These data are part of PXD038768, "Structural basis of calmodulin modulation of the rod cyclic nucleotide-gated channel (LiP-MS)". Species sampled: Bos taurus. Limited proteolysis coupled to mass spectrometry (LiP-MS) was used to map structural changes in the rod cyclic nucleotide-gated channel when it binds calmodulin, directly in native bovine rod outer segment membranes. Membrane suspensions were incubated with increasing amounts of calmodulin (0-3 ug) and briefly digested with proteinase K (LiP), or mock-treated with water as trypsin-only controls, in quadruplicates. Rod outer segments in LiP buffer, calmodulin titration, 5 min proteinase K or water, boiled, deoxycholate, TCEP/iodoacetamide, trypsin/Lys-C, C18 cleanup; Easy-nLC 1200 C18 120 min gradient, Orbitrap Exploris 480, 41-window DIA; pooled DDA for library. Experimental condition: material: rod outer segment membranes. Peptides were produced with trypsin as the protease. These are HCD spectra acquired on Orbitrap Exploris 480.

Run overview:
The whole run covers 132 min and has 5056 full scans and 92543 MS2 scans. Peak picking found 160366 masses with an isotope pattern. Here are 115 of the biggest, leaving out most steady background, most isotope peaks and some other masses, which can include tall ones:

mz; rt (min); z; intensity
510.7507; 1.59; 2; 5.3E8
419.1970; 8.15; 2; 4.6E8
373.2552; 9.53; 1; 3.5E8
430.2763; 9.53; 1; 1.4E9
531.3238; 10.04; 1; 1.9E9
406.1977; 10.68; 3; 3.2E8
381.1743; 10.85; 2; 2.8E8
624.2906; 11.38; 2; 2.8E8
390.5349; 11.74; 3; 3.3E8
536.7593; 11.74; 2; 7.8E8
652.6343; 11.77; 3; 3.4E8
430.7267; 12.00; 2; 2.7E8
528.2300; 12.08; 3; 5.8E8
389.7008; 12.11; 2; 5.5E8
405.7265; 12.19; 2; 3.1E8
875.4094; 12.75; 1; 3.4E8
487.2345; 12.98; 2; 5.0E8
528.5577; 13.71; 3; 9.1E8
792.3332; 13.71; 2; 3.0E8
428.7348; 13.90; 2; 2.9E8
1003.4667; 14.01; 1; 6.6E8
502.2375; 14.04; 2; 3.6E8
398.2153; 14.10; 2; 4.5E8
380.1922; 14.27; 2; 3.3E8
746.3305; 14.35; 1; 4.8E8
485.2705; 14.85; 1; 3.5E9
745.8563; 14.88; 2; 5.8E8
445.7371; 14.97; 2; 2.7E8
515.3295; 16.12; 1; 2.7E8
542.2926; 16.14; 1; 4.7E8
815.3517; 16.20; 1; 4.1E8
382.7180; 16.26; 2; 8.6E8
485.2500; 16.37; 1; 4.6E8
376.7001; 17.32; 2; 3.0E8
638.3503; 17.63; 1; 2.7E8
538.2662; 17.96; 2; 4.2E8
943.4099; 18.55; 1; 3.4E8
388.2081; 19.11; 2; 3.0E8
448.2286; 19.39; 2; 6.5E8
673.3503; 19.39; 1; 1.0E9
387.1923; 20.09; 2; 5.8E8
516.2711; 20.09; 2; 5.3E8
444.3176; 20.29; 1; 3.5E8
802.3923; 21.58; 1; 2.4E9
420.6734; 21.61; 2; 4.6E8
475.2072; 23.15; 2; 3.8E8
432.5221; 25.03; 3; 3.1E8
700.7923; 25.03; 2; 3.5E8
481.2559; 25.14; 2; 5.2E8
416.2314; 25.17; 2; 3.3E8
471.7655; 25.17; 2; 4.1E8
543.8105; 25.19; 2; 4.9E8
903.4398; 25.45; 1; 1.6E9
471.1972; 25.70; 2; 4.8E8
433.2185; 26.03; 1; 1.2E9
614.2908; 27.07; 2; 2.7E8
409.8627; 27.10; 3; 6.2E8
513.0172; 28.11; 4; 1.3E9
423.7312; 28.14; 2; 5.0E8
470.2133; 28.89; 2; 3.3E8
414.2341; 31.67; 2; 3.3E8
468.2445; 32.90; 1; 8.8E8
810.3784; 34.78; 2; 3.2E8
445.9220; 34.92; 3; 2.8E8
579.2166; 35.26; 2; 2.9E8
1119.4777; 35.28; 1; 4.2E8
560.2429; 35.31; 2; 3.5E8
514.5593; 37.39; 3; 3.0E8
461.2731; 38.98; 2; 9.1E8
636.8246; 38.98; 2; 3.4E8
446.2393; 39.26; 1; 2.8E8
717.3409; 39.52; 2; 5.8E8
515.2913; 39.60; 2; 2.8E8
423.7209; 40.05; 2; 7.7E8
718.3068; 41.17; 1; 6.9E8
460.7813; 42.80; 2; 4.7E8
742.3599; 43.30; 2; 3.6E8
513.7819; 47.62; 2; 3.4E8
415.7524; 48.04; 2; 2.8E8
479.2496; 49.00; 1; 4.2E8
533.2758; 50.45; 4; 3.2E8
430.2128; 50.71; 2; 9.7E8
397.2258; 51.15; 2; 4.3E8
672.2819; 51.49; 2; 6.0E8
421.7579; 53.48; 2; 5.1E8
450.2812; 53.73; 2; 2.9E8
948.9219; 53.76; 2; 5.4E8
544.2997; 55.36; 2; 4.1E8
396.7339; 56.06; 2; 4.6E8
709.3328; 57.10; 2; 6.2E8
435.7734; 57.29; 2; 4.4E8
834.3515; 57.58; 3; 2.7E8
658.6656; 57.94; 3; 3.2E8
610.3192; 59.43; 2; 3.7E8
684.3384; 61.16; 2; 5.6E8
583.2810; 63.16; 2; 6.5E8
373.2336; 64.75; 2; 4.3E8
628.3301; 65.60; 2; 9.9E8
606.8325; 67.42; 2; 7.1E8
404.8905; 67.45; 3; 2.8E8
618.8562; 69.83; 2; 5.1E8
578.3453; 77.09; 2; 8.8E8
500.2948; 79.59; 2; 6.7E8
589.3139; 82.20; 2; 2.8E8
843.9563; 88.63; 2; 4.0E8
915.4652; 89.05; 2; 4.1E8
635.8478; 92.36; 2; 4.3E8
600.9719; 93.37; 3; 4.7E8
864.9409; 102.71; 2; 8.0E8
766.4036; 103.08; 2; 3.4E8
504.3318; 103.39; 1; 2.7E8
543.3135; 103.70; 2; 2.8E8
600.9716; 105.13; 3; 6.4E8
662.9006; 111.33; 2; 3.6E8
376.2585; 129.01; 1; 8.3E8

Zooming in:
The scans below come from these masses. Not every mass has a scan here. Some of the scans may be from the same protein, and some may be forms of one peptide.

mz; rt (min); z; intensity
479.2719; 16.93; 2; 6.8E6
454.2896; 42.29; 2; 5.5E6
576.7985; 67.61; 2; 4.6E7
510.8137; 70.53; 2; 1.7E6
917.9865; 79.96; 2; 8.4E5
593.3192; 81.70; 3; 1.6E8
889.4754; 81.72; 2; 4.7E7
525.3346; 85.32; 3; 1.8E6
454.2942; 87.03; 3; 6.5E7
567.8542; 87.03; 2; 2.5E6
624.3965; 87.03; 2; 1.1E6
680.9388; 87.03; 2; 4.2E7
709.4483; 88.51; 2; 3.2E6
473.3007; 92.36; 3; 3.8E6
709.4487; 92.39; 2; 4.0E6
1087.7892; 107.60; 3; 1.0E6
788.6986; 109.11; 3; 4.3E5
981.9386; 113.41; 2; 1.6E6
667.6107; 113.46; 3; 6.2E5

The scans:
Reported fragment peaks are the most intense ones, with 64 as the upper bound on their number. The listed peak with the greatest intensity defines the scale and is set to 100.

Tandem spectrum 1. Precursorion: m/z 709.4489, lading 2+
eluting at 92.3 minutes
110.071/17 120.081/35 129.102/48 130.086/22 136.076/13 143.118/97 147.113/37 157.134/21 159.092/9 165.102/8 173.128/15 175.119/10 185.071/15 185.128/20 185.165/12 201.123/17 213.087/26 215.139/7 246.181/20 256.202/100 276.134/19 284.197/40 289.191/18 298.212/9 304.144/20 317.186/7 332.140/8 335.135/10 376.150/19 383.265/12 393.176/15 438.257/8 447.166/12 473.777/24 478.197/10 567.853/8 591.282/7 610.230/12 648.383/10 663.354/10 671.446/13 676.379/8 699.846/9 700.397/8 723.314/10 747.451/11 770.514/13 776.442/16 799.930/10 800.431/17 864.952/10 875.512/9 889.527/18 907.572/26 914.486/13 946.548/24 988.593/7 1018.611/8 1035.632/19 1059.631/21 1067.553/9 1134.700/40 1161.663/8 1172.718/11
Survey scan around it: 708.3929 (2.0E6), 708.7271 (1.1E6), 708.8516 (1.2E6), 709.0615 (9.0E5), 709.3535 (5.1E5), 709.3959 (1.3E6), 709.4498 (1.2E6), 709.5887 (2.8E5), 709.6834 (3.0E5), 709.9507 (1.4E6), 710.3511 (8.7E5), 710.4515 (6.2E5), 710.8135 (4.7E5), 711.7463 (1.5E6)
Peak identities: 147.113 y1 +K, 246.181 y2 +V, 671.446 y6, 770.514 y7 +V, 907.572 y8 +H, 1035.632 y9 +Q, 1134.700 y10 +V, 567.853 y10(2+), 284.197 b2 +[Carbamidomethyl]-LI, 383.265 b3 +V, 648.383 b5 +QH, 747.451 b6 +V, 875.512 b7 +Q, 438.257 b7(2+), 946.548 b8 +A, 473.777 b8(2+), 1059.631 b9 +L, 1172.718 b10 +L, 129.102 y1-18, 130.086 y1-17, 1018.611 y9-17, 143.118 a1, 256.202 a2, 157.134 AL-28 internal, 185.128 AL internal, 298.212 ALL internal, 110.071 Imm-H
Sequence: [Carbamidomethyl]-LIVQHVQALLVK
ID confidence: 0.40

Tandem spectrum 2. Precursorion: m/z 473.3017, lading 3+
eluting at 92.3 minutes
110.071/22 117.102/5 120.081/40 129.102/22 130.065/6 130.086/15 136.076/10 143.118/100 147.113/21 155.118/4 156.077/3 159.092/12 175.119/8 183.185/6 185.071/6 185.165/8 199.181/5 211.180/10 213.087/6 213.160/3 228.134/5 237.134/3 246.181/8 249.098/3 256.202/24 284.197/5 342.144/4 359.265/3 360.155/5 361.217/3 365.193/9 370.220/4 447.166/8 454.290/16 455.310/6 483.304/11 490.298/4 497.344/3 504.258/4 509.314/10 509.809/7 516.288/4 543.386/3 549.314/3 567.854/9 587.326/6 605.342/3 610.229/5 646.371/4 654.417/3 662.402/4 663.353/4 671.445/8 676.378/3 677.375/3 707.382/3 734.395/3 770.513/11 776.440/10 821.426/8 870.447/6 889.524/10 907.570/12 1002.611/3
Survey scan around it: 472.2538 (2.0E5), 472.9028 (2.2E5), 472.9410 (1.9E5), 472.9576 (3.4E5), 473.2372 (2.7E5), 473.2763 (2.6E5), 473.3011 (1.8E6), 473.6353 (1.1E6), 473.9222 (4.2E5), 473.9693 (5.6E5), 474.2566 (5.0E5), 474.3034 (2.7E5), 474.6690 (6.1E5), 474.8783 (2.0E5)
Peak identities: 147.113 y1 +K, 246.181 y2 +V, 359.265 y3 +L, 543.386 y5 +AL, 671.445 y6 +Q, 770.513 y7 +V, 907.570 y8 +H, 454.290 y8(2+), 567.854 y10(2+) +VQ, 284.197 b2 +[Carbamidomethyl]-LI, 129.102 y1-18, 130.086 y1-17, 654.417 y6-17, 509.809 y9-17(2+), 143.118 a1, 256.202 a2, 185.165 IV-28 internal, 213.160 IV internal, 228.134 VQ internal, 237.134 HV internal, 365.193 VQH internal, 110.071 Imm-H
Sequence: [Carbamidomethyl]-LIVQHVQALLVK
ID confidence: 0.70

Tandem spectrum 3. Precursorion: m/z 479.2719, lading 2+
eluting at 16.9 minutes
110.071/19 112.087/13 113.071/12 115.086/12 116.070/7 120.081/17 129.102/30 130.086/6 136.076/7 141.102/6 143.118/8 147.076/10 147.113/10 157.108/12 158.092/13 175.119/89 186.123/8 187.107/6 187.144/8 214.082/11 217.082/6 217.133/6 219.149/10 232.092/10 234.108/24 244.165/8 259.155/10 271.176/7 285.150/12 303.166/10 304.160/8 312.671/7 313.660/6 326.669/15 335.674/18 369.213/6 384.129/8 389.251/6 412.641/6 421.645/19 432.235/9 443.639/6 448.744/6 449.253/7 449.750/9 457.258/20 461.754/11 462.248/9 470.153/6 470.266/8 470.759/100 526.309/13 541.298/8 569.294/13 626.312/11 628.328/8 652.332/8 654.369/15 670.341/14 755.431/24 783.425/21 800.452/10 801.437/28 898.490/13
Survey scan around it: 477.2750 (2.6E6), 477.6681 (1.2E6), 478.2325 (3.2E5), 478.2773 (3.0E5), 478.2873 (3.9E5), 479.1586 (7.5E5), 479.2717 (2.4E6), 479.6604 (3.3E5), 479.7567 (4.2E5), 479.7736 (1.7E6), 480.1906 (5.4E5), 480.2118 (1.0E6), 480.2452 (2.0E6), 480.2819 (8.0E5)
Peak identities: 175.119 y1 +R, 389.251 y3 +TI, 526.309 y4 +H, 654.369 y5 +Q, 801.437 y6 +F, 432.235 b3 +RFQ, 569.294 b4 +H, 285.150 b4(2+), 670.341 b5 +T, 335.674 b5(2+), 783.425 b6 +I, 157.108 y1-18, 158.092 y1-17, 271.176 y2-17, 652.332 b5-18, 326.669 b5-18(2+), 541.298 a4, 755.431 a6, 470.266 p-18(2+), 470.759 p-17(2+), 110.071 Imm-H, 112.087 Imm-R-17, 120.081 Imm-F
Sequence: RFQHTIR
ID confidence: 0.99

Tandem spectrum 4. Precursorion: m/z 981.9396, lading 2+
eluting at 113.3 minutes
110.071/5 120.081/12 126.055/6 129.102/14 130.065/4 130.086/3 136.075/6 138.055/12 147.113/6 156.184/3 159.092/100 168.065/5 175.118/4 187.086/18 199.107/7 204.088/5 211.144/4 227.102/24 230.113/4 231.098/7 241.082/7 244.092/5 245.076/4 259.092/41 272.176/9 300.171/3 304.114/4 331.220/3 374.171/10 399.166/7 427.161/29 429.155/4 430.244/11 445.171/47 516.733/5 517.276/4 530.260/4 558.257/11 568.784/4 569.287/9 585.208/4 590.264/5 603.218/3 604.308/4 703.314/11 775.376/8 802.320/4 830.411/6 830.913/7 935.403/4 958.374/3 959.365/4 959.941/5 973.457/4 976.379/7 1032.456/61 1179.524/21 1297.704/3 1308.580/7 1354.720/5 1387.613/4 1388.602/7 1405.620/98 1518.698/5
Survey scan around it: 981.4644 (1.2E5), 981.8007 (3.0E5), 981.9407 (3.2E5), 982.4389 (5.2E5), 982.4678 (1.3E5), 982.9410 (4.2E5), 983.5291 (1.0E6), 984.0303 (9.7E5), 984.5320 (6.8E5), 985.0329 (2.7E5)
Peak identities: 147.113 y1 +K, 430.244 y3 +PW, 517.276 y4 +S, 604.308 y5 +S, 775.376 y7 +GN, 935.403 y8 +C[Carbamidomethyl], 1032.456 y9 +P, 516.733 y9(2+), 1179.524 y10 +F, 590.264 y10(2+), 1405.620 y12 +PE, 703.314 y12(2+), 1518.698 y13 +L, 259.092 b2 +EE, 445.171 b3 +W, 558.257 b4 +L, 129.102 y1-18, 130.086 y1-17, 1387.613 y12-18, 1388.602 y12-17, 241.082 b2-18, 427.161 b3-18, 231.098 a2, 530.260 a4, 199.107 PE-28 internal, 211.144 LP internal, 227.102 PE internal, 272.176 WL-28 internal, 300.171 WL internal, 374.171 PEF internal, 429.155 PC[Carbamidomethyl]GN internal, 603.218 PC[Carbamidomethyl]GNSS internal, 120.081 Imm-F, 159.092 Imm-W
Sequence: EEWLPEFPC[Carbamidomethyl]GNSSPWK
ID confidence: 0.99

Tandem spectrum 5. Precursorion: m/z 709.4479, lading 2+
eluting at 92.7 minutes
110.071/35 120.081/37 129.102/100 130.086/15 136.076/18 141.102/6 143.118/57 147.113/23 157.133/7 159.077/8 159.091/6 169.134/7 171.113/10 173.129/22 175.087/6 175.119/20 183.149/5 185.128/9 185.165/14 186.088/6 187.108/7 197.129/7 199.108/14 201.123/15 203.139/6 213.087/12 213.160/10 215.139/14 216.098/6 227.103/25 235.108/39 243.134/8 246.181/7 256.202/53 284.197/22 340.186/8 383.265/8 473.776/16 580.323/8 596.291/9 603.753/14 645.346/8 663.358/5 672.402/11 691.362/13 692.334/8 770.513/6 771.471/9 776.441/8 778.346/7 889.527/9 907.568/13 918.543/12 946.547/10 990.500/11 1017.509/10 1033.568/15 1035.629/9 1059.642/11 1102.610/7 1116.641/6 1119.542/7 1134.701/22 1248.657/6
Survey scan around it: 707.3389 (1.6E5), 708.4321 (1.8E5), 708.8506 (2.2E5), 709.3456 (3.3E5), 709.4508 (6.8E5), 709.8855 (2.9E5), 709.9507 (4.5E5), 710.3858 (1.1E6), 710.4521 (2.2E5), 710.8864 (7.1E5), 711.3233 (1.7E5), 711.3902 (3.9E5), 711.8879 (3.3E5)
Peak identities: 147.113 y1 +K, 246.181 y2 +V, 770.513 y7, 907.568 y8 +H, 1035.629 y9 +Q, 1134.701 y10 +V, 171.113 b1 +[Carbamidomethyl]-L, 284.197 b2 +I, 383.265 b3 +V, 946.547 b8, 473.776 b8(2+), 129.102 y1-18, 130.086 y1-17, 143.118 a1, 256.202 a2, 110.071 Imm-H
Sequence: [Carbamidomethyl]-LIVQHVQALLVK
ID confidence: 0.85

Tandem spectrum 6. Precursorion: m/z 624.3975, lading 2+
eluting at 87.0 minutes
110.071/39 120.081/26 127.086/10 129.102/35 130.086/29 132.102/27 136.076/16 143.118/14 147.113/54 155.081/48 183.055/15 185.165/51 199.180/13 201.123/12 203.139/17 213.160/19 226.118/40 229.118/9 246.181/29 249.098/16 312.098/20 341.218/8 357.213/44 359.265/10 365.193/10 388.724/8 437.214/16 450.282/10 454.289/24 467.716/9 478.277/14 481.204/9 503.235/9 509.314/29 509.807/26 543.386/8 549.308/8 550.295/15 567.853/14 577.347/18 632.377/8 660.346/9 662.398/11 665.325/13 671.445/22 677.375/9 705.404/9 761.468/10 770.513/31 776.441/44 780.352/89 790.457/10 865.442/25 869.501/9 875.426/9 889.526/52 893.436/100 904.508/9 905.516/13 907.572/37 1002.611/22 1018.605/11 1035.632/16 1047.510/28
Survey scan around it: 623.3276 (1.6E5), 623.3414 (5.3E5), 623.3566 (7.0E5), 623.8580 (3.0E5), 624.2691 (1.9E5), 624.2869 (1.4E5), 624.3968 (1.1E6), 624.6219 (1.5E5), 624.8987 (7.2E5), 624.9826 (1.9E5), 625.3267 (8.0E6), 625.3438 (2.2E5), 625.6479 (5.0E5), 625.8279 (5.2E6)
Against scan 5, the neutral mass is about 170.10 Da lighter. Shared peaks include that scan's y1, y2, y7, y8 and y9. Shifted by that mass, divided by the ion's charge: that scan's b3 to 213.160 (b2 here), b8 to 776.441 (b7 here), b8(2+) to 388.724 (b7(2+) here).
Peak identities: 147.113 y1 +K, 246.181 y2 +V, 359.265 y3 +L, 543.386 y5 +AL, 671.445 y6 +Q, 770.513 y7 +V, 907.572 y8 +H, 454.289 y8(2+), 1035.632 y9 +Q, 567.853 y10(2+) +V, 213.160 b2 +IV, 341.218 b3 +Q, 478.277 b4 +H, 577.347 b5 +V, 705.404 b6 +Q, 776.441 b7 +A, 388.724 b7(2+), 889.526 b8 +L, 1002.611 b9 +L, 129.102 y1-18, 130.086 y1-17, 1018.605 y9-17, 509.807 y9-17(2+), 185.165 a2, 450.282 a4, 365.193 VQH internal, 110.071 Imm-H
Sequence: IVQHVQALLVK
ID confidence: 0.99

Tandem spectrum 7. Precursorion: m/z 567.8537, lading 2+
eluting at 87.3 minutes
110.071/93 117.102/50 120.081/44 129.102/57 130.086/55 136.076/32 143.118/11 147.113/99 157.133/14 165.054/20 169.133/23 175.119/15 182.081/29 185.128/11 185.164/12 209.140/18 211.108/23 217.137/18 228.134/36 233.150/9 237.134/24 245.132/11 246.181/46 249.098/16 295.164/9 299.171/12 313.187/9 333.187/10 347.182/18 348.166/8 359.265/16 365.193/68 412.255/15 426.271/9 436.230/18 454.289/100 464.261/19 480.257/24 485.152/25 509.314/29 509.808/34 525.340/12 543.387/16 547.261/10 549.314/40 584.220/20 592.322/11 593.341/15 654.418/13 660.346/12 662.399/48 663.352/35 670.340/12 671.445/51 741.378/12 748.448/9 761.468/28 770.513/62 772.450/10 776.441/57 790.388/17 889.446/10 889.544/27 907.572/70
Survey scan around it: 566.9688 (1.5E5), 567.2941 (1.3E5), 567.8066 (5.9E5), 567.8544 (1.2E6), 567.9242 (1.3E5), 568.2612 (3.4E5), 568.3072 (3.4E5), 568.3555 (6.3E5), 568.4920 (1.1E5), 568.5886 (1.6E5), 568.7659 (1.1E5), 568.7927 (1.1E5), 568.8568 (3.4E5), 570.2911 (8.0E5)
Against scan 6, this peptide measures about 113.09 Da lighter. The two peak together, so the shorter may have broken off the longer in the ion source. The peaks in common include scan 6's y1, y2, y3, y5, y6, y7, y8 and y8(2+). Moved by the same mass: scan 6's b3 to 228.134 (b2 here), b4 to 365.193 (b3 here), b5 to 464.261 (b4 here), b6 to 592.322 (b5 here), b7 to 663.352 (b6 here).
Peak identities: 147.113 y1 +K, 246.181 y2 +V, 359.265 y3 +L, 543.387 y5 +AL, 671.445 y6 +Q, 770.513 y7 +V, 907.572 y8 +H, 454.289 y8(2+), 228.134 b2 +VQ, 365.193 b3 +H, 464.261 b4 +V, 592.322 b5 +Q, 663.352 b6 +A, 776.441 b7 +L, 129.102 y1-18, 130.086 y1-17, 654.418 y6-17, 509.808 y9-17(2+), 211.108 b2-17, 347.182 b3-18, 348.166 b3-17, 748.448 a7, 157.133 AL-28 internal, 185.128 AL internal, 209.140 HV-28 internal, 237.134 HV internal, 299.171 VQA internal, 313.187 QAL internal, 412.255 VQAL internal, 426.271 QALL internal, 436.230 HVQA internal, 110.071 Imm-H
Sequence: VQHVQALLVK
ID confidence: 0.99

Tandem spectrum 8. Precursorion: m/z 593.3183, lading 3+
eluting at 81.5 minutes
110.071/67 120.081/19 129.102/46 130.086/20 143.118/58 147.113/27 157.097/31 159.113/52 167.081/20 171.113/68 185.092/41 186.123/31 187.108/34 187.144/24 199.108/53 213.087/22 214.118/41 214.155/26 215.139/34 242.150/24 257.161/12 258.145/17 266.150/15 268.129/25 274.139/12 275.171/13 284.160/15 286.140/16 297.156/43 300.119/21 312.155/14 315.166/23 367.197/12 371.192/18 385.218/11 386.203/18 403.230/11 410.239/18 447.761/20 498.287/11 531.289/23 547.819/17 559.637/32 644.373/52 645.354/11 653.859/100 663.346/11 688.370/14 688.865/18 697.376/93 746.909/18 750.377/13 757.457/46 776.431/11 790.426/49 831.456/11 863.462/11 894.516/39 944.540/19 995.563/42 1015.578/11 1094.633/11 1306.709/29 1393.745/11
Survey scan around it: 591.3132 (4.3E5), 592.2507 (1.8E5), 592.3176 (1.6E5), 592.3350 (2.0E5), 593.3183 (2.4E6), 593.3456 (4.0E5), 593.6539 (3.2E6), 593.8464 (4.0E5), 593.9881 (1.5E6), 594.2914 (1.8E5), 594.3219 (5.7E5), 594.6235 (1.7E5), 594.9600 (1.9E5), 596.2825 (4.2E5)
Peak identities: 147.113 y1 +K, 275.171 y2 +Q, 403.230 y3 +Q, 531.289 y4 +Q, 266.150 y4(2+), 644.373 y5 +L, 757.457 y6 +L, 894.516 y7 +H, 447.761 y7(2+), 995.563 y8 +T, 498.287 y8(2+), 1094.633 y9 +V, 547.819 y9(2+), 1306.709 y11 +PD, 653.859 y11(2+), 1393.745 y12 +S, 697.376 y12(2+), 746.909 y13(2+) +V, 790.426 y14(2+) +S, 559.637 y15(3+) +P, 199.108 b2 +TP, 286.140 b3 +S, 688.370 b13(2+), 129.102 y1-18, 130.086 y1-17, 257.161 y2-18, 385.218 y3-18, 386.203 y3-17, 688.865 y12-17(2+), 268.129 b3-18, 367.197 b4-18, 171.113 a2, 258.145 a3, 157.097 PS-28 internal, 159.113 SV-28 internal, 167.081 PS-18 internal, 185.092 PS internal, 187.108 SV internal, 213.087 PD internal, 214.155 LQ-28 internal, 242.150 LQ internal, 274.139 SVS internal, 284.160 PSV internal, 300.119 SPD internal, 312.155 PDV internal, 371.192 PSVS internal, 663.346 PDVTHL internal, 110.071 Imm-H
Sequence: TPSVSPDVTHLLQQQK
ID confidence: 0.99

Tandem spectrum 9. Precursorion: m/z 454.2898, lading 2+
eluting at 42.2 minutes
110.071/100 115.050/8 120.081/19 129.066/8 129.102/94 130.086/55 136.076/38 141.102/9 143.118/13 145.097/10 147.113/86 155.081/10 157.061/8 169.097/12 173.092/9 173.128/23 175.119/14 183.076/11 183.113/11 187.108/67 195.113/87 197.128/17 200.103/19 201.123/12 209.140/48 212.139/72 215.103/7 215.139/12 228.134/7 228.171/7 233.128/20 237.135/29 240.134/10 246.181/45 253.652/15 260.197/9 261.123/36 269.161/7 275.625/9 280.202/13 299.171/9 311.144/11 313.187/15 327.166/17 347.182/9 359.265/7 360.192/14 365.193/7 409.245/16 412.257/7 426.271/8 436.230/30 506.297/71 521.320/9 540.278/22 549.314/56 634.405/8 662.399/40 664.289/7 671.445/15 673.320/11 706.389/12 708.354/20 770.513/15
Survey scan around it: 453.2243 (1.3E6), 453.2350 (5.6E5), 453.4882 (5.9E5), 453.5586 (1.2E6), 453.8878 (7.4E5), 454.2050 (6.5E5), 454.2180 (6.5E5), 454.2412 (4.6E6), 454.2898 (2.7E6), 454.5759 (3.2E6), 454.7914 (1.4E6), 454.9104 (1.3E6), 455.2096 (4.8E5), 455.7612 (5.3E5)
Relative to scan 7, this peptide measures about 227.13 Da lighter. The peaks in common include scan 7's y1, y2, y3, y6 and y7. Moved by the same mass: that scan's b4 to 237.135 (b2 here), b5 to 365.193 (b3 here), b6 to 436.230 (b4 here), b7 to 549.314 (b5 here).
Peak identities: 147.113 y1 +K, 246.181 y2 +V, 359.265 y3 +L, 671.445 y6 +QAL, 770.513 y7 +V, 237.135 b2 +HV, 365.193 b3 +Q, 436.230 b4 +A, 549.314 b5 +L, 662.399 b6 +L, 129.102 y1-18, 130.086 y1-17, 228.171 y2-18, 347.182 b3-18, 209.140 a2, 521.320 a5, 634.405 a6, 299.171 VQA internal, 313.187 QAL internal, 412.257 VQAL internal, 426.271 QALL internal, 110.071 Imm-H
Sequence: HVQALLVK
ID confidence: 0.99

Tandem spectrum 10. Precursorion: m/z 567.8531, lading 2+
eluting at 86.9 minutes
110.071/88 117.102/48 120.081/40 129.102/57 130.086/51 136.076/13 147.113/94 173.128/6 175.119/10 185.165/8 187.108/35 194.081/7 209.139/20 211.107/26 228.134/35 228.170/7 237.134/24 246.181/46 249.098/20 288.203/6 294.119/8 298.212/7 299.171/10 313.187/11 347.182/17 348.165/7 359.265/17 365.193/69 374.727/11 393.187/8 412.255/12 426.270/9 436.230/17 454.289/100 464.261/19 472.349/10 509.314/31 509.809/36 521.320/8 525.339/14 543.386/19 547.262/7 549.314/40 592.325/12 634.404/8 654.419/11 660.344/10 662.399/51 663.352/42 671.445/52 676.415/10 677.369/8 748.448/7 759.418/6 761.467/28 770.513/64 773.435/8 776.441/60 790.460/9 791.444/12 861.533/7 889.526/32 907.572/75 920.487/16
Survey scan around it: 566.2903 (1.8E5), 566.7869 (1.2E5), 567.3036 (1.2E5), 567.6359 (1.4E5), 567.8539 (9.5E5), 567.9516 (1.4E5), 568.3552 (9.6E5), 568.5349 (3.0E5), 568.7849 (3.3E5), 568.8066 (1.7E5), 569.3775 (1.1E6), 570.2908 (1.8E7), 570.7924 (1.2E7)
The same precursor as scan 7 and at about the same time. The peaks in common include scan 7's y1, y2, y3, y5, y6, y7, y8 and y8(2+).
Peak identities: 147.113 y1 +K, 246.181 y2 +V, 359.265 y3 +L, 472.349 y4 +L, 543.386 y5 +A, 671.445 y6 +Q, 770.513 y7 +V, 907.572 y8 +H, 454.289 y8(2+), 228.134 b2 +VQ, 365.193 b3 +H, 464.261 b4 +V, 592.325 b5 +Q, 663.352 b6 +A, 776.441 b7 +L, 889.526 b8 +L, 129.102 y1-18, 130.086 y1-17, 228.170 y2-18, 654.419 y6-17, 509.809 y9-17(2+), 211.107 b2-17, 347.182 b3-18, 348.165 b3-17, 759.418 b7-17, 748.448 a7, 861.533 a8, 209.139 HV-28 internal, 237.134 HV internal, 298.212 ALL internal, 299.171 VQA internal, 313.187 QAL internal, 412.255 VQAL internal, 426.270 QALL internal, 436.230 HVQA internal, 110.071 Imm-H
Sequence: VQHVQALLVK
ID confidence: 0.99

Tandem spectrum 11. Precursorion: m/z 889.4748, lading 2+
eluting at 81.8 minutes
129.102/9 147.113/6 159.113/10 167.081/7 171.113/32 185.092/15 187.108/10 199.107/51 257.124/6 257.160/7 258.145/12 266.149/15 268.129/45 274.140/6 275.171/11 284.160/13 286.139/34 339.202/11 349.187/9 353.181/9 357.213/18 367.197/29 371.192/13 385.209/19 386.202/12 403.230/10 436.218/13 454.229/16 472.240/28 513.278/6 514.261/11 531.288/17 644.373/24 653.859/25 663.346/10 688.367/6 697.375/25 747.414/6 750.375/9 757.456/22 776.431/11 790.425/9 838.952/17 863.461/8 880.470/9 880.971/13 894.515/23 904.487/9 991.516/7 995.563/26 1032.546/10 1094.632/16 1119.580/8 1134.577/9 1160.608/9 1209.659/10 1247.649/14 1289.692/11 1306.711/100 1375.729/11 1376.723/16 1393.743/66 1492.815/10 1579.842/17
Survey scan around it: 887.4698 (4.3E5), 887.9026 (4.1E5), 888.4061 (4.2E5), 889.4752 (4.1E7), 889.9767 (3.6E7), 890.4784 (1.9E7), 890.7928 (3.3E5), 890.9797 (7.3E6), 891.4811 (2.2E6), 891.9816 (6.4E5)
The same neutral mass as scan 8, at another charge and at about the same time. Shared peaks include scan 8's y7, y8, y9, y11, y11(2+), y12, y12(2+) and y14(2+).
Peak identities: 147.113 y1 +K, 275.171 y2 +Q, 403.230 y3 +Q, 531.288 y4 +Q, 644.373 y5 +L, 757.456 y6 +L, 894.515 y7 +H, 995.563 y8 +T, 1094.632 y9 +V, 1209.659 y10 +D, 1306.711 y11 +P, 653.859 y11(2+), 1393.743 y12 +S, 697.375 y12(2+), 1492.815 y13 +V, 1579.842 y14 +S, 790.425 y14(2+), 838.952 y15(2+) +P, 199.107 b2 +TP, 286.139 b3 +S, 385.209 b4 +V, 472.240 b5 +S, 1134.577 b11, 1375.729 b13 +LQ, 688.367 b13(2+), 129.102 y1-18, 257.160 y2-18, 386.202 y3-17, 513.278 y4-18, 514.261 y4-17, 1289.692 y11-17, 1376.723 y12-17, 268.129 b3-18, 367.197 b4-18, 454.229 b5-18, 171.113 a2, 258.145 a3, 357.213 a4, 880.470 p-18(2+), 159.113 SV-28 internal, 167.081 PS-18 internal, 185.092 PS internal, 187.108 SV internal, 257.124 QQ internal, 266.149 PSV-18 internal, 274.140 SVS internal, 284.160 PSV internal, 371.192 PSVS internal, 663.346 PDVTHL internal, 880.971 p-18(2+) 13C
Sequence: TPSVSPDVTHLLQQQK
ID confidence: 0.99

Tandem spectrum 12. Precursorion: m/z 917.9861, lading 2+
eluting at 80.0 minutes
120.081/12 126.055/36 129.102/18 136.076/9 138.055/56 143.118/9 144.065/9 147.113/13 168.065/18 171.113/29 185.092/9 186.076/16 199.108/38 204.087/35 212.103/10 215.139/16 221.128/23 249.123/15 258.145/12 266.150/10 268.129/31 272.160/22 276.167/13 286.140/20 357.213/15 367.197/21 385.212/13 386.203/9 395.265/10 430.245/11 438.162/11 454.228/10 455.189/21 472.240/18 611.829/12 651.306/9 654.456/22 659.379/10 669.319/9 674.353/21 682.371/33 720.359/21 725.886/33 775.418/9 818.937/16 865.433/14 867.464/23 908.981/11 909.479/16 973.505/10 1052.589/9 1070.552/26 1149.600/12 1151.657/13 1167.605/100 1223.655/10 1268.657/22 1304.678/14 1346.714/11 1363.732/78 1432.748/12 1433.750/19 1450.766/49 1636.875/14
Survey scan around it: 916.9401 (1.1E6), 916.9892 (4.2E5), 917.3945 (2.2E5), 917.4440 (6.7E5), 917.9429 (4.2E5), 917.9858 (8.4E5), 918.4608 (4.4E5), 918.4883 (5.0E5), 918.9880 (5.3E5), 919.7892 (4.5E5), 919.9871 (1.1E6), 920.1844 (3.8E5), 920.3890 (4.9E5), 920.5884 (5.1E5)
Compared with scan 11, this peptide measures about 57.02 Da heavier. Shared peaks include scan 11's b2, b3, b4, b5 and y1. Shifted by that mass, divided by the ion's charge: that scan's b13 to 1432.748, y8 to 1052.589, y9 to 1151.657, y11 to 1363.732, y11(2+) to 682.371.
Peak identities: 147.113 y1 +K, 1052.589 y8, 1151.657 y9 +V, 1363.732 y11 +PD, 682.371 y11(2+), 1450.766 y12 +S, 725.886 y12(2+), 775.418 y13(2+) +V, 1636.875 y14 +S, 818.937 y14(2+), 867.464 y15(2+) +P, 199.108 b2 +TP, 286.140 b3 +S, 385.212 b4 +V, 472.240 b5 +S, 1304.678 b12, 1432.748 b13 +Q, 129.102 y1-18, 386.203 y3-17, 1346.714 y11-17, 1433.750 y12-17, 268.129 b3-18, 367.197 b4-18, 454.228 b5-18, 171.113 a2, 258.145 a3, 357.213 a4, 908.981 p-18(2+), 909.479 p-17(2+), 185.092 PS internal
Sequence: TPSVSPDVTH[Carbamidomethyl]LLQQQK
ID confidence: 0.70

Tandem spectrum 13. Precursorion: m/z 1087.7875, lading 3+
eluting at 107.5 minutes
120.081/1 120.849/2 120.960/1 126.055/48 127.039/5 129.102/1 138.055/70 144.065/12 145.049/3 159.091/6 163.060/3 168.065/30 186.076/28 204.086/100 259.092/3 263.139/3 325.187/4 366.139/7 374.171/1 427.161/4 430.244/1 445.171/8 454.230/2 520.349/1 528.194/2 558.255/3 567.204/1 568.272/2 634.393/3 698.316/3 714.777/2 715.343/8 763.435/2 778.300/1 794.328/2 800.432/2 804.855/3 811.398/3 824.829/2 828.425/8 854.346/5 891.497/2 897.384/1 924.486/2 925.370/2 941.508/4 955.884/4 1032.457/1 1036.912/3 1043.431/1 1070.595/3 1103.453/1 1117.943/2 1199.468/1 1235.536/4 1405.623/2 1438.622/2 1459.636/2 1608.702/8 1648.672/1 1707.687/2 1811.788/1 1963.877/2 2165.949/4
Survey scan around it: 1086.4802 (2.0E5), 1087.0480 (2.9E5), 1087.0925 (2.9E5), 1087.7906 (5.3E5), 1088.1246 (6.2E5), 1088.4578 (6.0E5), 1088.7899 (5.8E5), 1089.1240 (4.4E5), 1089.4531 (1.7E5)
Peak identities: no ion series assigned
Sequence: unassigned

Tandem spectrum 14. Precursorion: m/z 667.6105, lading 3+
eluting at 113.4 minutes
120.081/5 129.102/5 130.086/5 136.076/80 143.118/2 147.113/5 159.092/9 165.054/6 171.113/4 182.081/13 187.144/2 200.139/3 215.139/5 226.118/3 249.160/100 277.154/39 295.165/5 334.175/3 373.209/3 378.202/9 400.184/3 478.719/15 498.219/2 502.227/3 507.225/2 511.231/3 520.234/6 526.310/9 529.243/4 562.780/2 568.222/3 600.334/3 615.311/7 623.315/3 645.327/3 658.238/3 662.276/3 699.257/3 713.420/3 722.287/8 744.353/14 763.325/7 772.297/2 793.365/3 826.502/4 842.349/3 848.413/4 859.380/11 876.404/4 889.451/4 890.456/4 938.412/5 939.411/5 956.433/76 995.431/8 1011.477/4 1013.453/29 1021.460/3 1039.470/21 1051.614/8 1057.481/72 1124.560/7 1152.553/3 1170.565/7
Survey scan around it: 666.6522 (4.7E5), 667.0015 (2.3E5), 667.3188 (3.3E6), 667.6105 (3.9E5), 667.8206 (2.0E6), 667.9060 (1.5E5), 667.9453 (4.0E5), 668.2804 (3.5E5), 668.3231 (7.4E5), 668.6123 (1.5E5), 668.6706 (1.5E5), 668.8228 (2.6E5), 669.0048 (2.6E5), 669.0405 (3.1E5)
Peak identities: no ion series assigned
Sequence: none found

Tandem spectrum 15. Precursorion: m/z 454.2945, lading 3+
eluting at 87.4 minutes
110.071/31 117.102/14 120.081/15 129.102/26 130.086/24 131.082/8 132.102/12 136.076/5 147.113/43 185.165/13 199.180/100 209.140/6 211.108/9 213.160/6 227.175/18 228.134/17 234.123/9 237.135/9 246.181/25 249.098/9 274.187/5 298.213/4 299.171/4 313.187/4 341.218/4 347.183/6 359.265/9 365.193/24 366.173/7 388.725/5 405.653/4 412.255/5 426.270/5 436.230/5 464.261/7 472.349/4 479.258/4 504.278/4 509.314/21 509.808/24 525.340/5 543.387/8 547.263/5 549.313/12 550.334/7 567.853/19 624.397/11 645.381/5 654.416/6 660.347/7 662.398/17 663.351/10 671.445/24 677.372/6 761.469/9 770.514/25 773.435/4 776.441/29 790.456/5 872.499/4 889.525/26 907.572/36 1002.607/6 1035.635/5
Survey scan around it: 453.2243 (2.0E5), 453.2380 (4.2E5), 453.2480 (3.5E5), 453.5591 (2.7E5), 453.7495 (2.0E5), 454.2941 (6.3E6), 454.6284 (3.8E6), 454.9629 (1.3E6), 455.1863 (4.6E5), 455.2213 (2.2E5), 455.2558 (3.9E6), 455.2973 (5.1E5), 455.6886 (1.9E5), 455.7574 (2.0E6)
Against scan 5, the neutral mass is about 57.02 Da lighter. Shared peaks include scan 5's y1, y2, y7, y8 and y9. Shifted by that mass: scan 5's b2 to 227.175, b8 to 889.525.
Peak identities: 147.113 y1 +K, 246.181 y2 +V, 359.265 y3 +L, 472.349 y4 +L, 543.387 y5 +A, 671.445 y6 +Q, 770.514 y7 +V, 907.572 y8 +H, 1035.635 y9 +Q, 567.853 y10(2+) +V, 624.397 y11(2+) +I, 227.175 b2 +LI, 889.525 b8, 1002.607 b9 +L, 129.102 y1-18, 130.086 y1-17, 654.416 y6-17, 509.808 y9-17(2+), 872.499 b8-17, 199.180 a2, 185.165 IV-28 internal, 209.140 HV-28 internal, 213.160 IV internal, 228.134 VQ internal, 237.135 HV internal, 298.213 ALL internal, 299.171 VQA internal, 313.187 QAL internal, 341.218 IVQ internal, 365.193 VQH internal, 412.255 VQAL internal, 426.270 QALL internal, 436.230 HVQA internal, 464.261 VQHV internal, 110.071 Imm-H
Sequence: LIVQHVQALLVK
ID confidence: 0.99

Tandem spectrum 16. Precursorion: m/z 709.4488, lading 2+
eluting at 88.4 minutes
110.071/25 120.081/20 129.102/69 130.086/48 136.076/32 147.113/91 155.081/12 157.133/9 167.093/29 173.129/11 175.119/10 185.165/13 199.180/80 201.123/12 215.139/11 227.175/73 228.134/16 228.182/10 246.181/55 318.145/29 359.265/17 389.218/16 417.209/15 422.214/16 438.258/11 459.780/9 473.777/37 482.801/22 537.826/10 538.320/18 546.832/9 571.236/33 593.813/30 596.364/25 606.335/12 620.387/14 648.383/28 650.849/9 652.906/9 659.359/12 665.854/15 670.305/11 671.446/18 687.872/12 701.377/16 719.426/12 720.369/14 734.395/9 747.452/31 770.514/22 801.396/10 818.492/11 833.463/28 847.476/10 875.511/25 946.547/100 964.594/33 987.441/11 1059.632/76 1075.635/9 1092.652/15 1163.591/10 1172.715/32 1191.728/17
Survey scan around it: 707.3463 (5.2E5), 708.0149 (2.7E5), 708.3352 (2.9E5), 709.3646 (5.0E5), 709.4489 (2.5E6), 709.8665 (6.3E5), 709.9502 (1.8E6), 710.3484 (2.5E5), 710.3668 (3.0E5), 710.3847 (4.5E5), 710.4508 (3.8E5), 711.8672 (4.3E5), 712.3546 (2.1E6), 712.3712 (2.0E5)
Same precursor as scan 5, but 4 min earlier. A modification may sit on another residue here, which would move the fragments between the two sites. Recurring here: scan 5's b8, b8(2+), y1, y2 and y7.
Peak identities: 147.113 y1 +K, 246.181 y2 +V, 359.265 y3 +L, 671.446 y6 +QAL, 770.514 y7 +V, 964.594 y8 +H[Carbamidomethyl], 482.801 y8(2+), 1092.652 y9 +Q, 546.832 y9(2+), 1191.728 y10 +V, 596.364 y10(2+), 652.906 y11(2+) +I, 227.175 b2 +LI, 648.383 b5 +VQH[Carbamidomethyl], 747.452 b6 +V, 875.511 b7 +Q, 438.258 b7(2+), 946.547 b8 +A, 473.777 b8(2+), 1059.632 b9 +L, 1172.715 b10 +L, 129.102 y1-18, 130.086 y1-17, 1075.635 y9-17, 538.320 y9-17(2+), 199.180 a2, 620.387 a5, 228.134 VQ internal, 422.214 VQH[Carbamidomethyl] internal, 110.071 Imm-H
Sequence: LIVQH[Carbamidomethyl]VQALLVK
ID confidence: 0.90

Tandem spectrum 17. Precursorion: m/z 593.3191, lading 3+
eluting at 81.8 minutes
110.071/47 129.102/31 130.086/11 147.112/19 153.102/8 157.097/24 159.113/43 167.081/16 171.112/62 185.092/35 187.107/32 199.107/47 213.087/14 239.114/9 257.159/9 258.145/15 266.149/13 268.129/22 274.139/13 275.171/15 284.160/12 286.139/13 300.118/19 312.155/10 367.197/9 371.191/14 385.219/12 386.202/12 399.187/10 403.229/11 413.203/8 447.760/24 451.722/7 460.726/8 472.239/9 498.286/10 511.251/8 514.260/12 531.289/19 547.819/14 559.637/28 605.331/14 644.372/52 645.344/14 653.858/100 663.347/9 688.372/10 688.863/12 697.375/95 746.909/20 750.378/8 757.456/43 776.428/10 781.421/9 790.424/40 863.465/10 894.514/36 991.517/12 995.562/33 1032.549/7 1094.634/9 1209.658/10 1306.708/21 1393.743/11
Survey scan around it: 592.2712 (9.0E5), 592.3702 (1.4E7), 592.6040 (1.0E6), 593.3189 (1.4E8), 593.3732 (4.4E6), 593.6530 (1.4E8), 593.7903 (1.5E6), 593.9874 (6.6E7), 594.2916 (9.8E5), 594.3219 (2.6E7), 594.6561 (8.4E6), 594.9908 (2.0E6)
Same neutral mass as scan 11, in a different charge state and at about the same time. The peaks in common include scan 11's y8, y9, y10, y11, y11(2+), y12, y12(2+) and y14(2+).
Peak identities: 147.112 y1 +K, 275.171 y2 +Q, 403.229 y3 +Q, 531.289 y4 +Q, 266.149 y4(2+), 644.372 y5 +L, 757.456 y6 +L, 894.514 y7 +H, 447.760 y7(2+), 995.562 y8 +T, 498.286 y8(2+), 1094.634 y9 +V, 547.819 y9(2+), 1209.658 y10 +D, 605.331 y10(2+), 1306.708 y11 +P, 653.858 y11(2+), 1393.743 y12 +S, 697.375 y12(2+), 746.909 y13(2+) +V, 790.424 y14(2+) +S, 559.637 y15(3+) +P, 199.107 b2 +TP, 286.139 b3 +S, 472.239 b5 +VS, 511.251 b10(2+), 129.102 y1-18, 130.086 y1-17, 257.159 y2-18, 385.219 y3-18, 386.202 y3-17, 514.260 y4-17, 645.344 y11-17(2+), 688.863 y12-17(2+), 781.421 y14-18(2+), 268.129 b3-18, 367.197 b4-18, 171.112 a2, 258.145 a3, 157.097 PS-28 internal, 159.113 SV-28 internal, 167.081 PS-18 internal, 185.092 PS internal, 187.107 SV internal, 213.087 PD internal, 239.114 TH internal, 274.139 SVS internal, 284.160 PSV internal, 300.118 SPD internal, 312.155 PDV internal, 371.191 PSVS internal, 399.187 VSPD internal, 413.203 PDVT internal, 663.347 PDVTHL internal, 110.071 Imm-H
Sequence: TPSVSPDVTHLLQQQK
ID confidence: 0.99

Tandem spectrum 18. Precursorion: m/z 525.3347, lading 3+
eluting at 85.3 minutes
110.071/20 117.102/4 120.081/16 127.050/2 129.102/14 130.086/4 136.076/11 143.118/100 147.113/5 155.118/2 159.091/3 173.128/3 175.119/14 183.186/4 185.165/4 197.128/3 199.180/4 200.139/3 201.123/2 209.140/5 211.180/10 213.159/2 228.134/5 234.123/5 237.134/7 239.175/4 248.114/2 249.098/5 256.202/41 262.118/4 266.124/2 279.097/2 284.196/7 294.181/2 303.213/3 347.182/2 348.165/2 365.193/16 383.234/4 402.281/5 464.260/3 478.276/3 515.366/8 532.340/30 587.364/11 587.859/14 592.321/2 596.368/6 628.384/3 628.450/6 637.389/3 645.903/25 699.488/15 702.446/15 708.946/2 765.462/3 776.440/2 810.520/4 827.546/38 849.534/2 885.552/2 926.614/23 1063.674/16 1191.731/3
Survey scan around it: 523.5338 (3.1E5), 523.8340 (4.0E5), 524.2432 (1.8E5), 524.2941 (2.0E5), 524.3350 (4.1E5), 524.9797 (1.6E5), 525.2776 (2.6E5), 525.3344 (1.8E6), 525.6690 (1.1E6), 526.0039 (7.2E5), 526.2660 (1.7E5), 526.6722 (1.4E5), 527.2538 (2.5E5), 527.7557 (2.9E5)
Against scan 16, the neutral mass is about 156.10 Da heavier. Shifted by that mass: that scan's y1 to 303.213 (y2 here), y2 to 402.281 (y3 here), y3 to 515.366 (y4 here), y6 to 827.546 (y7 here), y7 to 926.614 (y8 here).
Peak identities: 175.119 y1 +R, 303.213 y2 +K, 402.281 y3 +V, 515.366 y4 +L, 628.450 y5 +L, 699.488 y6 +A, 827.546 y7 +Q, 926.614 y8 +V, 1063.674 y9 +H, 532.340 y9(2+), 1191.731 y10 +Q, 596.368 y10(2+), 645.903 y11(2+) +V, 702.446 y12(2+) +I, 284.196 b2 +[Carbamidomethyl]-LI, 810.520 y7-17, 587.859 y10-17(2+), 637.389 y11-17(2+), 143.118 a1, 256.202 a2, 185.165 IV-28 internal, 200.139 VQ-28 internal, 209.140 HV-28 internal, 213.159 IV internal, 228.134 VQ internal, 237.134 HV internal, 266.124 QH internal, 365.193 VQH internal, 464.260 VQHV internal, 478.276 IVQH internal, 110.071 Imm-H
Sequence: [Carbamidomethyl]-LIVQHVQALLVKR
ID confidence: 0.85

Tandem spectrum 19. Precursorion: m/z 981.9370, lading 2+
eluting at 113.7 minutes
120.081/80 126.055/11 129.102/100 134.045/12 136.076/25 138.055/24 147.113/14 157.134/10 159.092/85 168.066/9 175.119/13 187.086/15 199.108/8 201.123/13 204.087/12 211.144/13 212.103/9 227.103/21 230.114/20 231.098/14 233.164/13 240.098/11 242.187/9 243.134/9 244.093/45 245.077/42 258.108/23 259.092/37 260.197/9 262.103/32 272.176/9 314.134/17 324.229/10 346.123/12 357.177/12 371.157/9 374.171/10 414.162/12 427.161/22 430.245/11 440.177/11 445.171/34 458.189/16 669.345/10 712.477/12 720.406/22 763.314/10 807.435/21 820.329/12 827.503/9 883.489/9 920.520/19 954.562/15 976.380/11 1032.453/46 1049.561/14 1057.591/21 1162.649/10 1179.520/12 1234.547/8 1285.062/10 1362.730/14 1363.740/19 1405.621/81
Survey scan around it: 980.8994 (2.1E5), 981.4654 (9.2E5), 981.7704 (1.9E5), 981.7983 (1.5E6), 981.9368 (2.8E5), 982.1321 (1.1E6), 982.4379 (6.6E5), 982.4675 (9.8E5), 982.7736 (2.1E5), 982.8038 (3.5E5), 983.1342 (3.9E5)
Same precursor as scan 4 and at about the same time. Recurring here: scan 4's b2, b3, y1, y3, y9, y10 and y12.
Peak identities: 147.113 y1 +K, 430.245 y3 +PW, 1032.453 y9, 1179.520 y10 +F, 1405.621 y12 +PE, 259.092 b2 +EE, 445.171 b3 +W, 129.102 y1-18, 427.161 b3-18, 231.098 a2, 374.171 PEF internal, 120.081 Imm-F, 159.092 Imm-W
Sequence: EEWLPEFPC[Carbamidomethyl]GNSSPWK
ID confidence: 0.90

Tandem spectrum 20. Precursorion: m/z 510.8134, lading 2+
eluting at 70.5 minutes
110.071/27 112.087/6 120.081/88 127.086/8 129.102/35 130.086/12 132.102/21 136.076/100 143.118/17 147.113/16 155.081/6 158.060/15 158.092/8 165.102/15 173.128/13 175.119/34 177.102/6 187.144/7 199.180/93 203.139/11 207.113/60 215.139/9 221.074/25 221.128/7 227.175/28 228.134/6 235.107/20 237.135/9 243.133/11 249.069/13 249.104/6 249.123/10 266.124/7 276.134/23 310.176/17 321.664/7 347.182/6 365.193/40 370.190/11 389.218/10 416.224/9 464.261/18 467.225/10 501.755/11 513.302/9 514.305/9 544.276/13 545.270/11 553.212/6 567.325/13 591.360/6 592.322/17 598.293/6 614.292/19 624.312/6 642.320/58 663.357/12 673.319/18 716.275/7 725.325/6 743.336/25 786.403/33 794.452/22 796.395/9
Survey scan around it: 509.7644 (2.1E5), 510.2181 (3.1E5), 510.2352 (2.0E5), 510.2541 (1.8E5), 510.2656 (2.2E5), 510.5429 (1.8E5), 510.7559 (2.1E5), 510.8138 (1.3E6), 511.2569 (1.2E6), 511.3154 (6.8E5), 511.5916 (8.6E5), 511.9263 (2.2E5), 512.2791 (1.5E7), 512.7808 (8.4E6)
Against scan 15, this peptide measures about 340.25 Da lighter. The peaks in common include that scan's b2. Moved by the same mass: that scan's y4 to 132.102 (y1 here), y5 to 203.139 (y2 here), y8 to 567.325 (y5 here).
Peak identities: 132.102 y1 +L, 203.139 y2 +A, 567.325 y5 +HVQ, 794.452 y7 +VQ, 227.175 b2 +LI, 591.360 b5 +VQH, 389.218 y7-17(2+), 199.180 a2, 110.071 Imm-H
Sequence: LIVQHVQAL
ID confidence: 0.70

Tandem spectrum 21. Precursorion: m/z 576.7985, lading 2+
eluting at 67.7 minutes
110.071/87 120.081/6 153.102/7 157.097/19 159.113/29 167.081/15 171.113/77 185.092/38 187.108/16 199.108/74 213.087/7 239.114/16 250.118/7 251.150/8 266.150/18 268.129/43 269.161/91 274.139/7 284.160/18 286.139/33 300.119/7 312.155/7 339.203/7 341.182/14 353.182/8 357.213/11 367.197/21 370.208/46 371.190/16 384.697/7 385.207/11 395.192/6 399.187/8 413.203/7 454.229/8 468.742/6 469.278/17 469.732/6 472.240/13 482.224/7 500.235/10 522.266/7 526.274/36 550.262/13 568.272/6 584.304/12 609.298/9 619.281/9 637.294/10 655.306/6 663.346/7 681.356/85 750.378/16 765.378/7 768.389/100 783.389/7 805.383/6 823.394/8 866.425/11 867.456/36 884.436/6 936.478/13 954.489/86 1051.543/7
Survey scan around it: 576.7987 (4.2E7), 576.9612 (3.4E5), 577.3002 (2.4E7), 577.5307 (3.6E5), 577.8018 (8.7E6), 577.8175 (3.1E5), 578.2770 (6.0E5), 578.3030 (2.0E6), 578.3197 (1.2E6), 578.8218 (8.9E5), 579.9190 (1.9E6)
Relative to scan 8, this peptide measures about 625.35 Da lighter. The peaks in common include that scan's b2 and b3. Shifted by that mass, divided by the ion's charge: scan 8's y7 to 269.161 (y2 here), y8 to 370.208 (y3 here), y9 to 469.278 (y4 here), y11 to 681.356 (y6 here), y11(2+) to 341.182 (y6(2+) here).
Peak identities: 269.161 y2 +HL, 370.208 y3 +T, 469.278 y4 +V, 584.304 y5 +D, 681.356 y6 +P, 341.182 y6(2+), 768.389 y7 +S, 384.697 y7(2+), 867.456 y8 +V, 954.489 y9 +S, 1051.543 y10 +P, 526.274 y10(2+), 199.108 b2 +TP, 286.139 b3 +S, 385.207 b4 +V, 472.240 b5 +S, 783.389 b8 +PDV, 884.436 b9 +T, 251.150 y2-18, 663.346 y6-18, 750.378 y7-18, 936.478 y9-18, 468.742 y9-18(2+), 268.129 b3-18, 367.197 b4-18, 454.229 b5-18, 765.378 b8-18, 866.425 b9-18, 171.113 a2, 357.213 a4, 157.097 PS-28 internal, 159.113 SV-28 internal, 167.081 PS-18 internal, 185.092 PS internal, 187.108 SV internal, 213.087 PD internal, 239.114 TH internal, 266.150 PSV-18 internal, 274.139 SVS internal, 284.160 PSV internal, 300.119 SPD internal, 312.155 PDV internal, 371.190 PSVS internal, 399.187 VSPD internal, 413.203 PDVT internal, 550.262 PDVTH internal, 110.071 Imm-H
Sequence: TPSVSPDVTHL
ID confidence: 0.99

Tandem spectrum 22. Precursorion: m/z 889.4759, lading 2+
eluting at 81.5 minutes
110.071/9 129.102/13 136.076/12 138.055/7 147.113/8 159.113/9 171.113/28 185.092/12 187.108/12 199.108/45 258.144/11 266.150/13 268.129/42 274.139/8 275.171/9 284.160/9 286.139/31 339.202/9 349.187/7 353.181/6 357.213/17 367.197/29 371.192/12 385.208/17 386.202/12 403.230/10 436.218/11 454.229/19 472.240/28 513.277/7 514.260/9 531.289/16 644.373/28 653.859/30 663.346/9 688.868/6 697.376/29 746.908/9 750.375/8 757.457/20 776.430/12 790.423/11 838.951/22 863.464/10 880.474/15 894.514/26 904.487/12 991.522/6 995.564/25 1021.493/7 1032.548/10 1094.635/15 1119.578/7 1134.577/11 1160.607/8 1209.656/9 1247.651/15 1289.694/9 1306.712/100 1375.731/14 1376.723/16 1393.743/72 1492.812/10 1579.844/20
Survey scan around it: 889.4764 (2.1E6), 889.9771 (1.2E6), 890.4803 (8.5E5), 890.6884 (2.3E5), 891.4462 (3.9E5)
Same neutral mass as scan 17, in a different charge state and at about the same time. Recurring here: that scan's y9, y10, y11, y11(2+), y12, y12(2+), y13(2+) and y14(2+).
Peak identities: 147.113 y1 +K, 275.171 y2 +Q, 403.230 y3 +Q, 531.289 y4 +Q, 644.373 y5 +L, 757.457 y6 +L, 894.514 y7 +H, 995.564 y8 +T, 1094.635 y9 +V, 1209.656 y10 +D, 1306.712 y11 +P, 653.859 y11(2+), 1393.743 y12 +S, 697.376 y12(2+), 1492.812 y13 +V, 746.908 y13(2+), 1579.844 y14 +S, 790.423 y14(2+), 838.951 y15(2+) +P, 199.108 b2 +TP, 286.139 b3 +S, 385.208 b4 +V, 472.240 b5 +S, 1021.493 b10, 1134.577 b11 +L, 1247.651 b12 +L, 1375.731 b13 +Q, 129.102 y1-18, 386.202 y3-17, 513.277 y4-18, 514.260 y4-17, 1289.694 y11-17, 1376.723 y12-17, 688.868 y12-17(2+), 268.129 b3-18, 367.197 b4-18, 454.229 b5-18, 171.113 a2, 258.144 a3, 357.213 a4, 880.474 p-18(2+), 159.113 SV-28 internal, 185.092 PS internal, 187.108 SV internal, 266.150 PSV-18 internal, 274.139 SVS internal, 284.160 PSV internal, 371.192 PSVS internal, 663.346 PDVTHL internal, 110.071 Imm-H
Sequence: TPSVSPDVTHLLQQQK
ID confidence: 0.99

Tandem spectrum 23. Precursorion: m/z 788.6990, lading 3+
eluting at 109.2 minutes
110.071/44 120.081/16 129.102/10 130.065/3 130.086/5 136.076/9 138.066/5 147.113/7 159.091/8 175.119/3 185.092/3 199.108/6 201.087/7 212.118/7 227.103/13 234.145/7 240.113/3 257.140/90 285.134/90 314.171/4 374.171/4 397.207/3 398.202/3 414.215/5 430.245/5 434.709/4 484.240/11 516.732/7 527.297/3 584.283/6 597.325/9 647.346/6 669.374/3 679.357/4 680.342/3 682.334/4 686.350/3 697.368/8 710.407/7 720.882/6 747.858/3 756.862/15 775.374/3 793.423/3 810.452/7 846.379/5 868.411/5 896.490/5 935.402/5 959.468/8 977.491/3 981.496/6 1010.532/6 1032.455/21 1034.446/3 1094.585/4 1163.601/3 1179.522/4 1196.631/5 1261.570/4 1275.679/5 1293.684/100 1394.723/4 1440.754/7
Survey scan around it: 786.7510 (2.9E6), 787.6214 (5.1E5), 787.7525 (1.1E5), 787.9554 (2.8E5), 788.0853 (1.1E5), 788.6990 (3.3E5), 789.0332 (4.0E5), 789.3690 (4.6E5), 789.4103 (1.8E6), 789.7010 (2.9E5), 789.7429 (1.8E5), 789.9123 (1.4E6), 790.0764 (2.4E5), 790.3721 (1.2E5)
Relative to scan 4, the neutral mass is about 401.21 Da heavier. Recurring here: scan 4's y1, y3, y7, y8, y9, y9(2+) and y10. Moved by the same mass: scan 4's b3 to 846.379 (b6 here), b4 to 959.468 (b7 here).
Peak identities: 147.113 y1 +K, 430.245 y3 +PW, 775.374 y7, 935.402 y8 +C[Carbamidomethyl], 1032.455 y9 +P, 516.732 y9(2+), 1179.522 y10 +F, 846.379 b6, 959.468 b7 +L, 129.102 y1-18, 130.086 y1-17, 584.283 b9-18(2+), 120.081 Imm-F, 159.091 Imm-W
Sequence: C[Carbamidomethyl]LKEEWLPEFPC[Carbamidomethyl]GNSSPWK
ID confidence: 0.90
Probable second peptide in the scan: HFPSVNWLISYSK [z=2] - 234.145 y2, 285.134 b2, 397.207 y3, 484.240 y4, 597.325 y5, 682.334 b6, 710.407 y6, 868.411 b7, 896.490 y7, 981.496 b8, 1010.532 y8, 1094.585 b9, 1196.631 y10, 1293.684 y11, 1440.754 y12

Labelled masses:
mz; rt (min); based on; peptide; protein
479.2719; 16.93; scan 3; RFQHTIR; ABCA4
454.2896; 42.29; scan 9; HVQALLVK; ABCA4
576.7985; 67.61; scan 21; TPSVSPDVTHL; ABCA4
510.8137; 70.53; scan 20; LIVQHVQAL (uncertain); ABCA4, if the peptide is right
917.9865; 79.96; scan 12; TPSVSPDVTH[Carbamidomethyl]LLQQQK (uncertain); ABCA4, if the peptide is right
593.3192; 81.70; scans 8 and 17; TPSVSPDVTHLLQQQK; ABCA4
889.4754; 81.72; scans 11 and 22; TPSVSPDVTHLLQQQK; ABCA4
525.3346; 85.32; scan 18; [Carbamidomethyl]-LIVQHVQALLVKR; ABCA4
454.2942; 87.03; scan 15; LIVQHVQALLVK; ABCA4
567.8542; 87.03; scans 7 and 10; VQHVQALLVK; ABCA4
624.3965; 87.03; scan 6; IVQHVQALLVK; ABCA4
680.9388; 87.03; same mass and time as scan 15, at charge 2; LIVQHVQALLVK; ABCA4
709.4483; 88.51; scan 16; LIVQH[Carbamidomethyl]VQALLVK; ABCA4
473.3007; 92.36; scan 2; [Carbamidomethyl]-LIVQHVQALLVK (uncertain); ABCA4, if the peptide is right
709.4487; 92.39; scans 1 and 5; [Carbamidomethyl]-LIVQHVQALLVK; ABCA4
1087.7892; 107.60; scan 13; unknown; -
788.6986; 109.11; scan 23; C[Carbamidomethyl]LKEEWLPEFPC[Carbamidomethyl]GNSSPWK; ABCA4
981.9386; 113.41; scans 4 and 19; EEWLPEFPC[Carbamidomethyl]GNSSPWK; ABCA4
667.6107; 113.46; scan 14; unknown; -

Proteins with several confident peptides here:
- Scans 3, 4, 5, 6, 7, 8, 9, 10, 11, 15, 16, 17, 18, 19, 21, 22 and 23: 10 peptides of Retinal-specific phospholipid-transporting ATPase ABCA4 (ABCA4, F1MWM0). These scans cover residues 1348-1366 and 1442-1476 of its 2281 residues. Scans 1, 2, 12 and 20 may belong here too.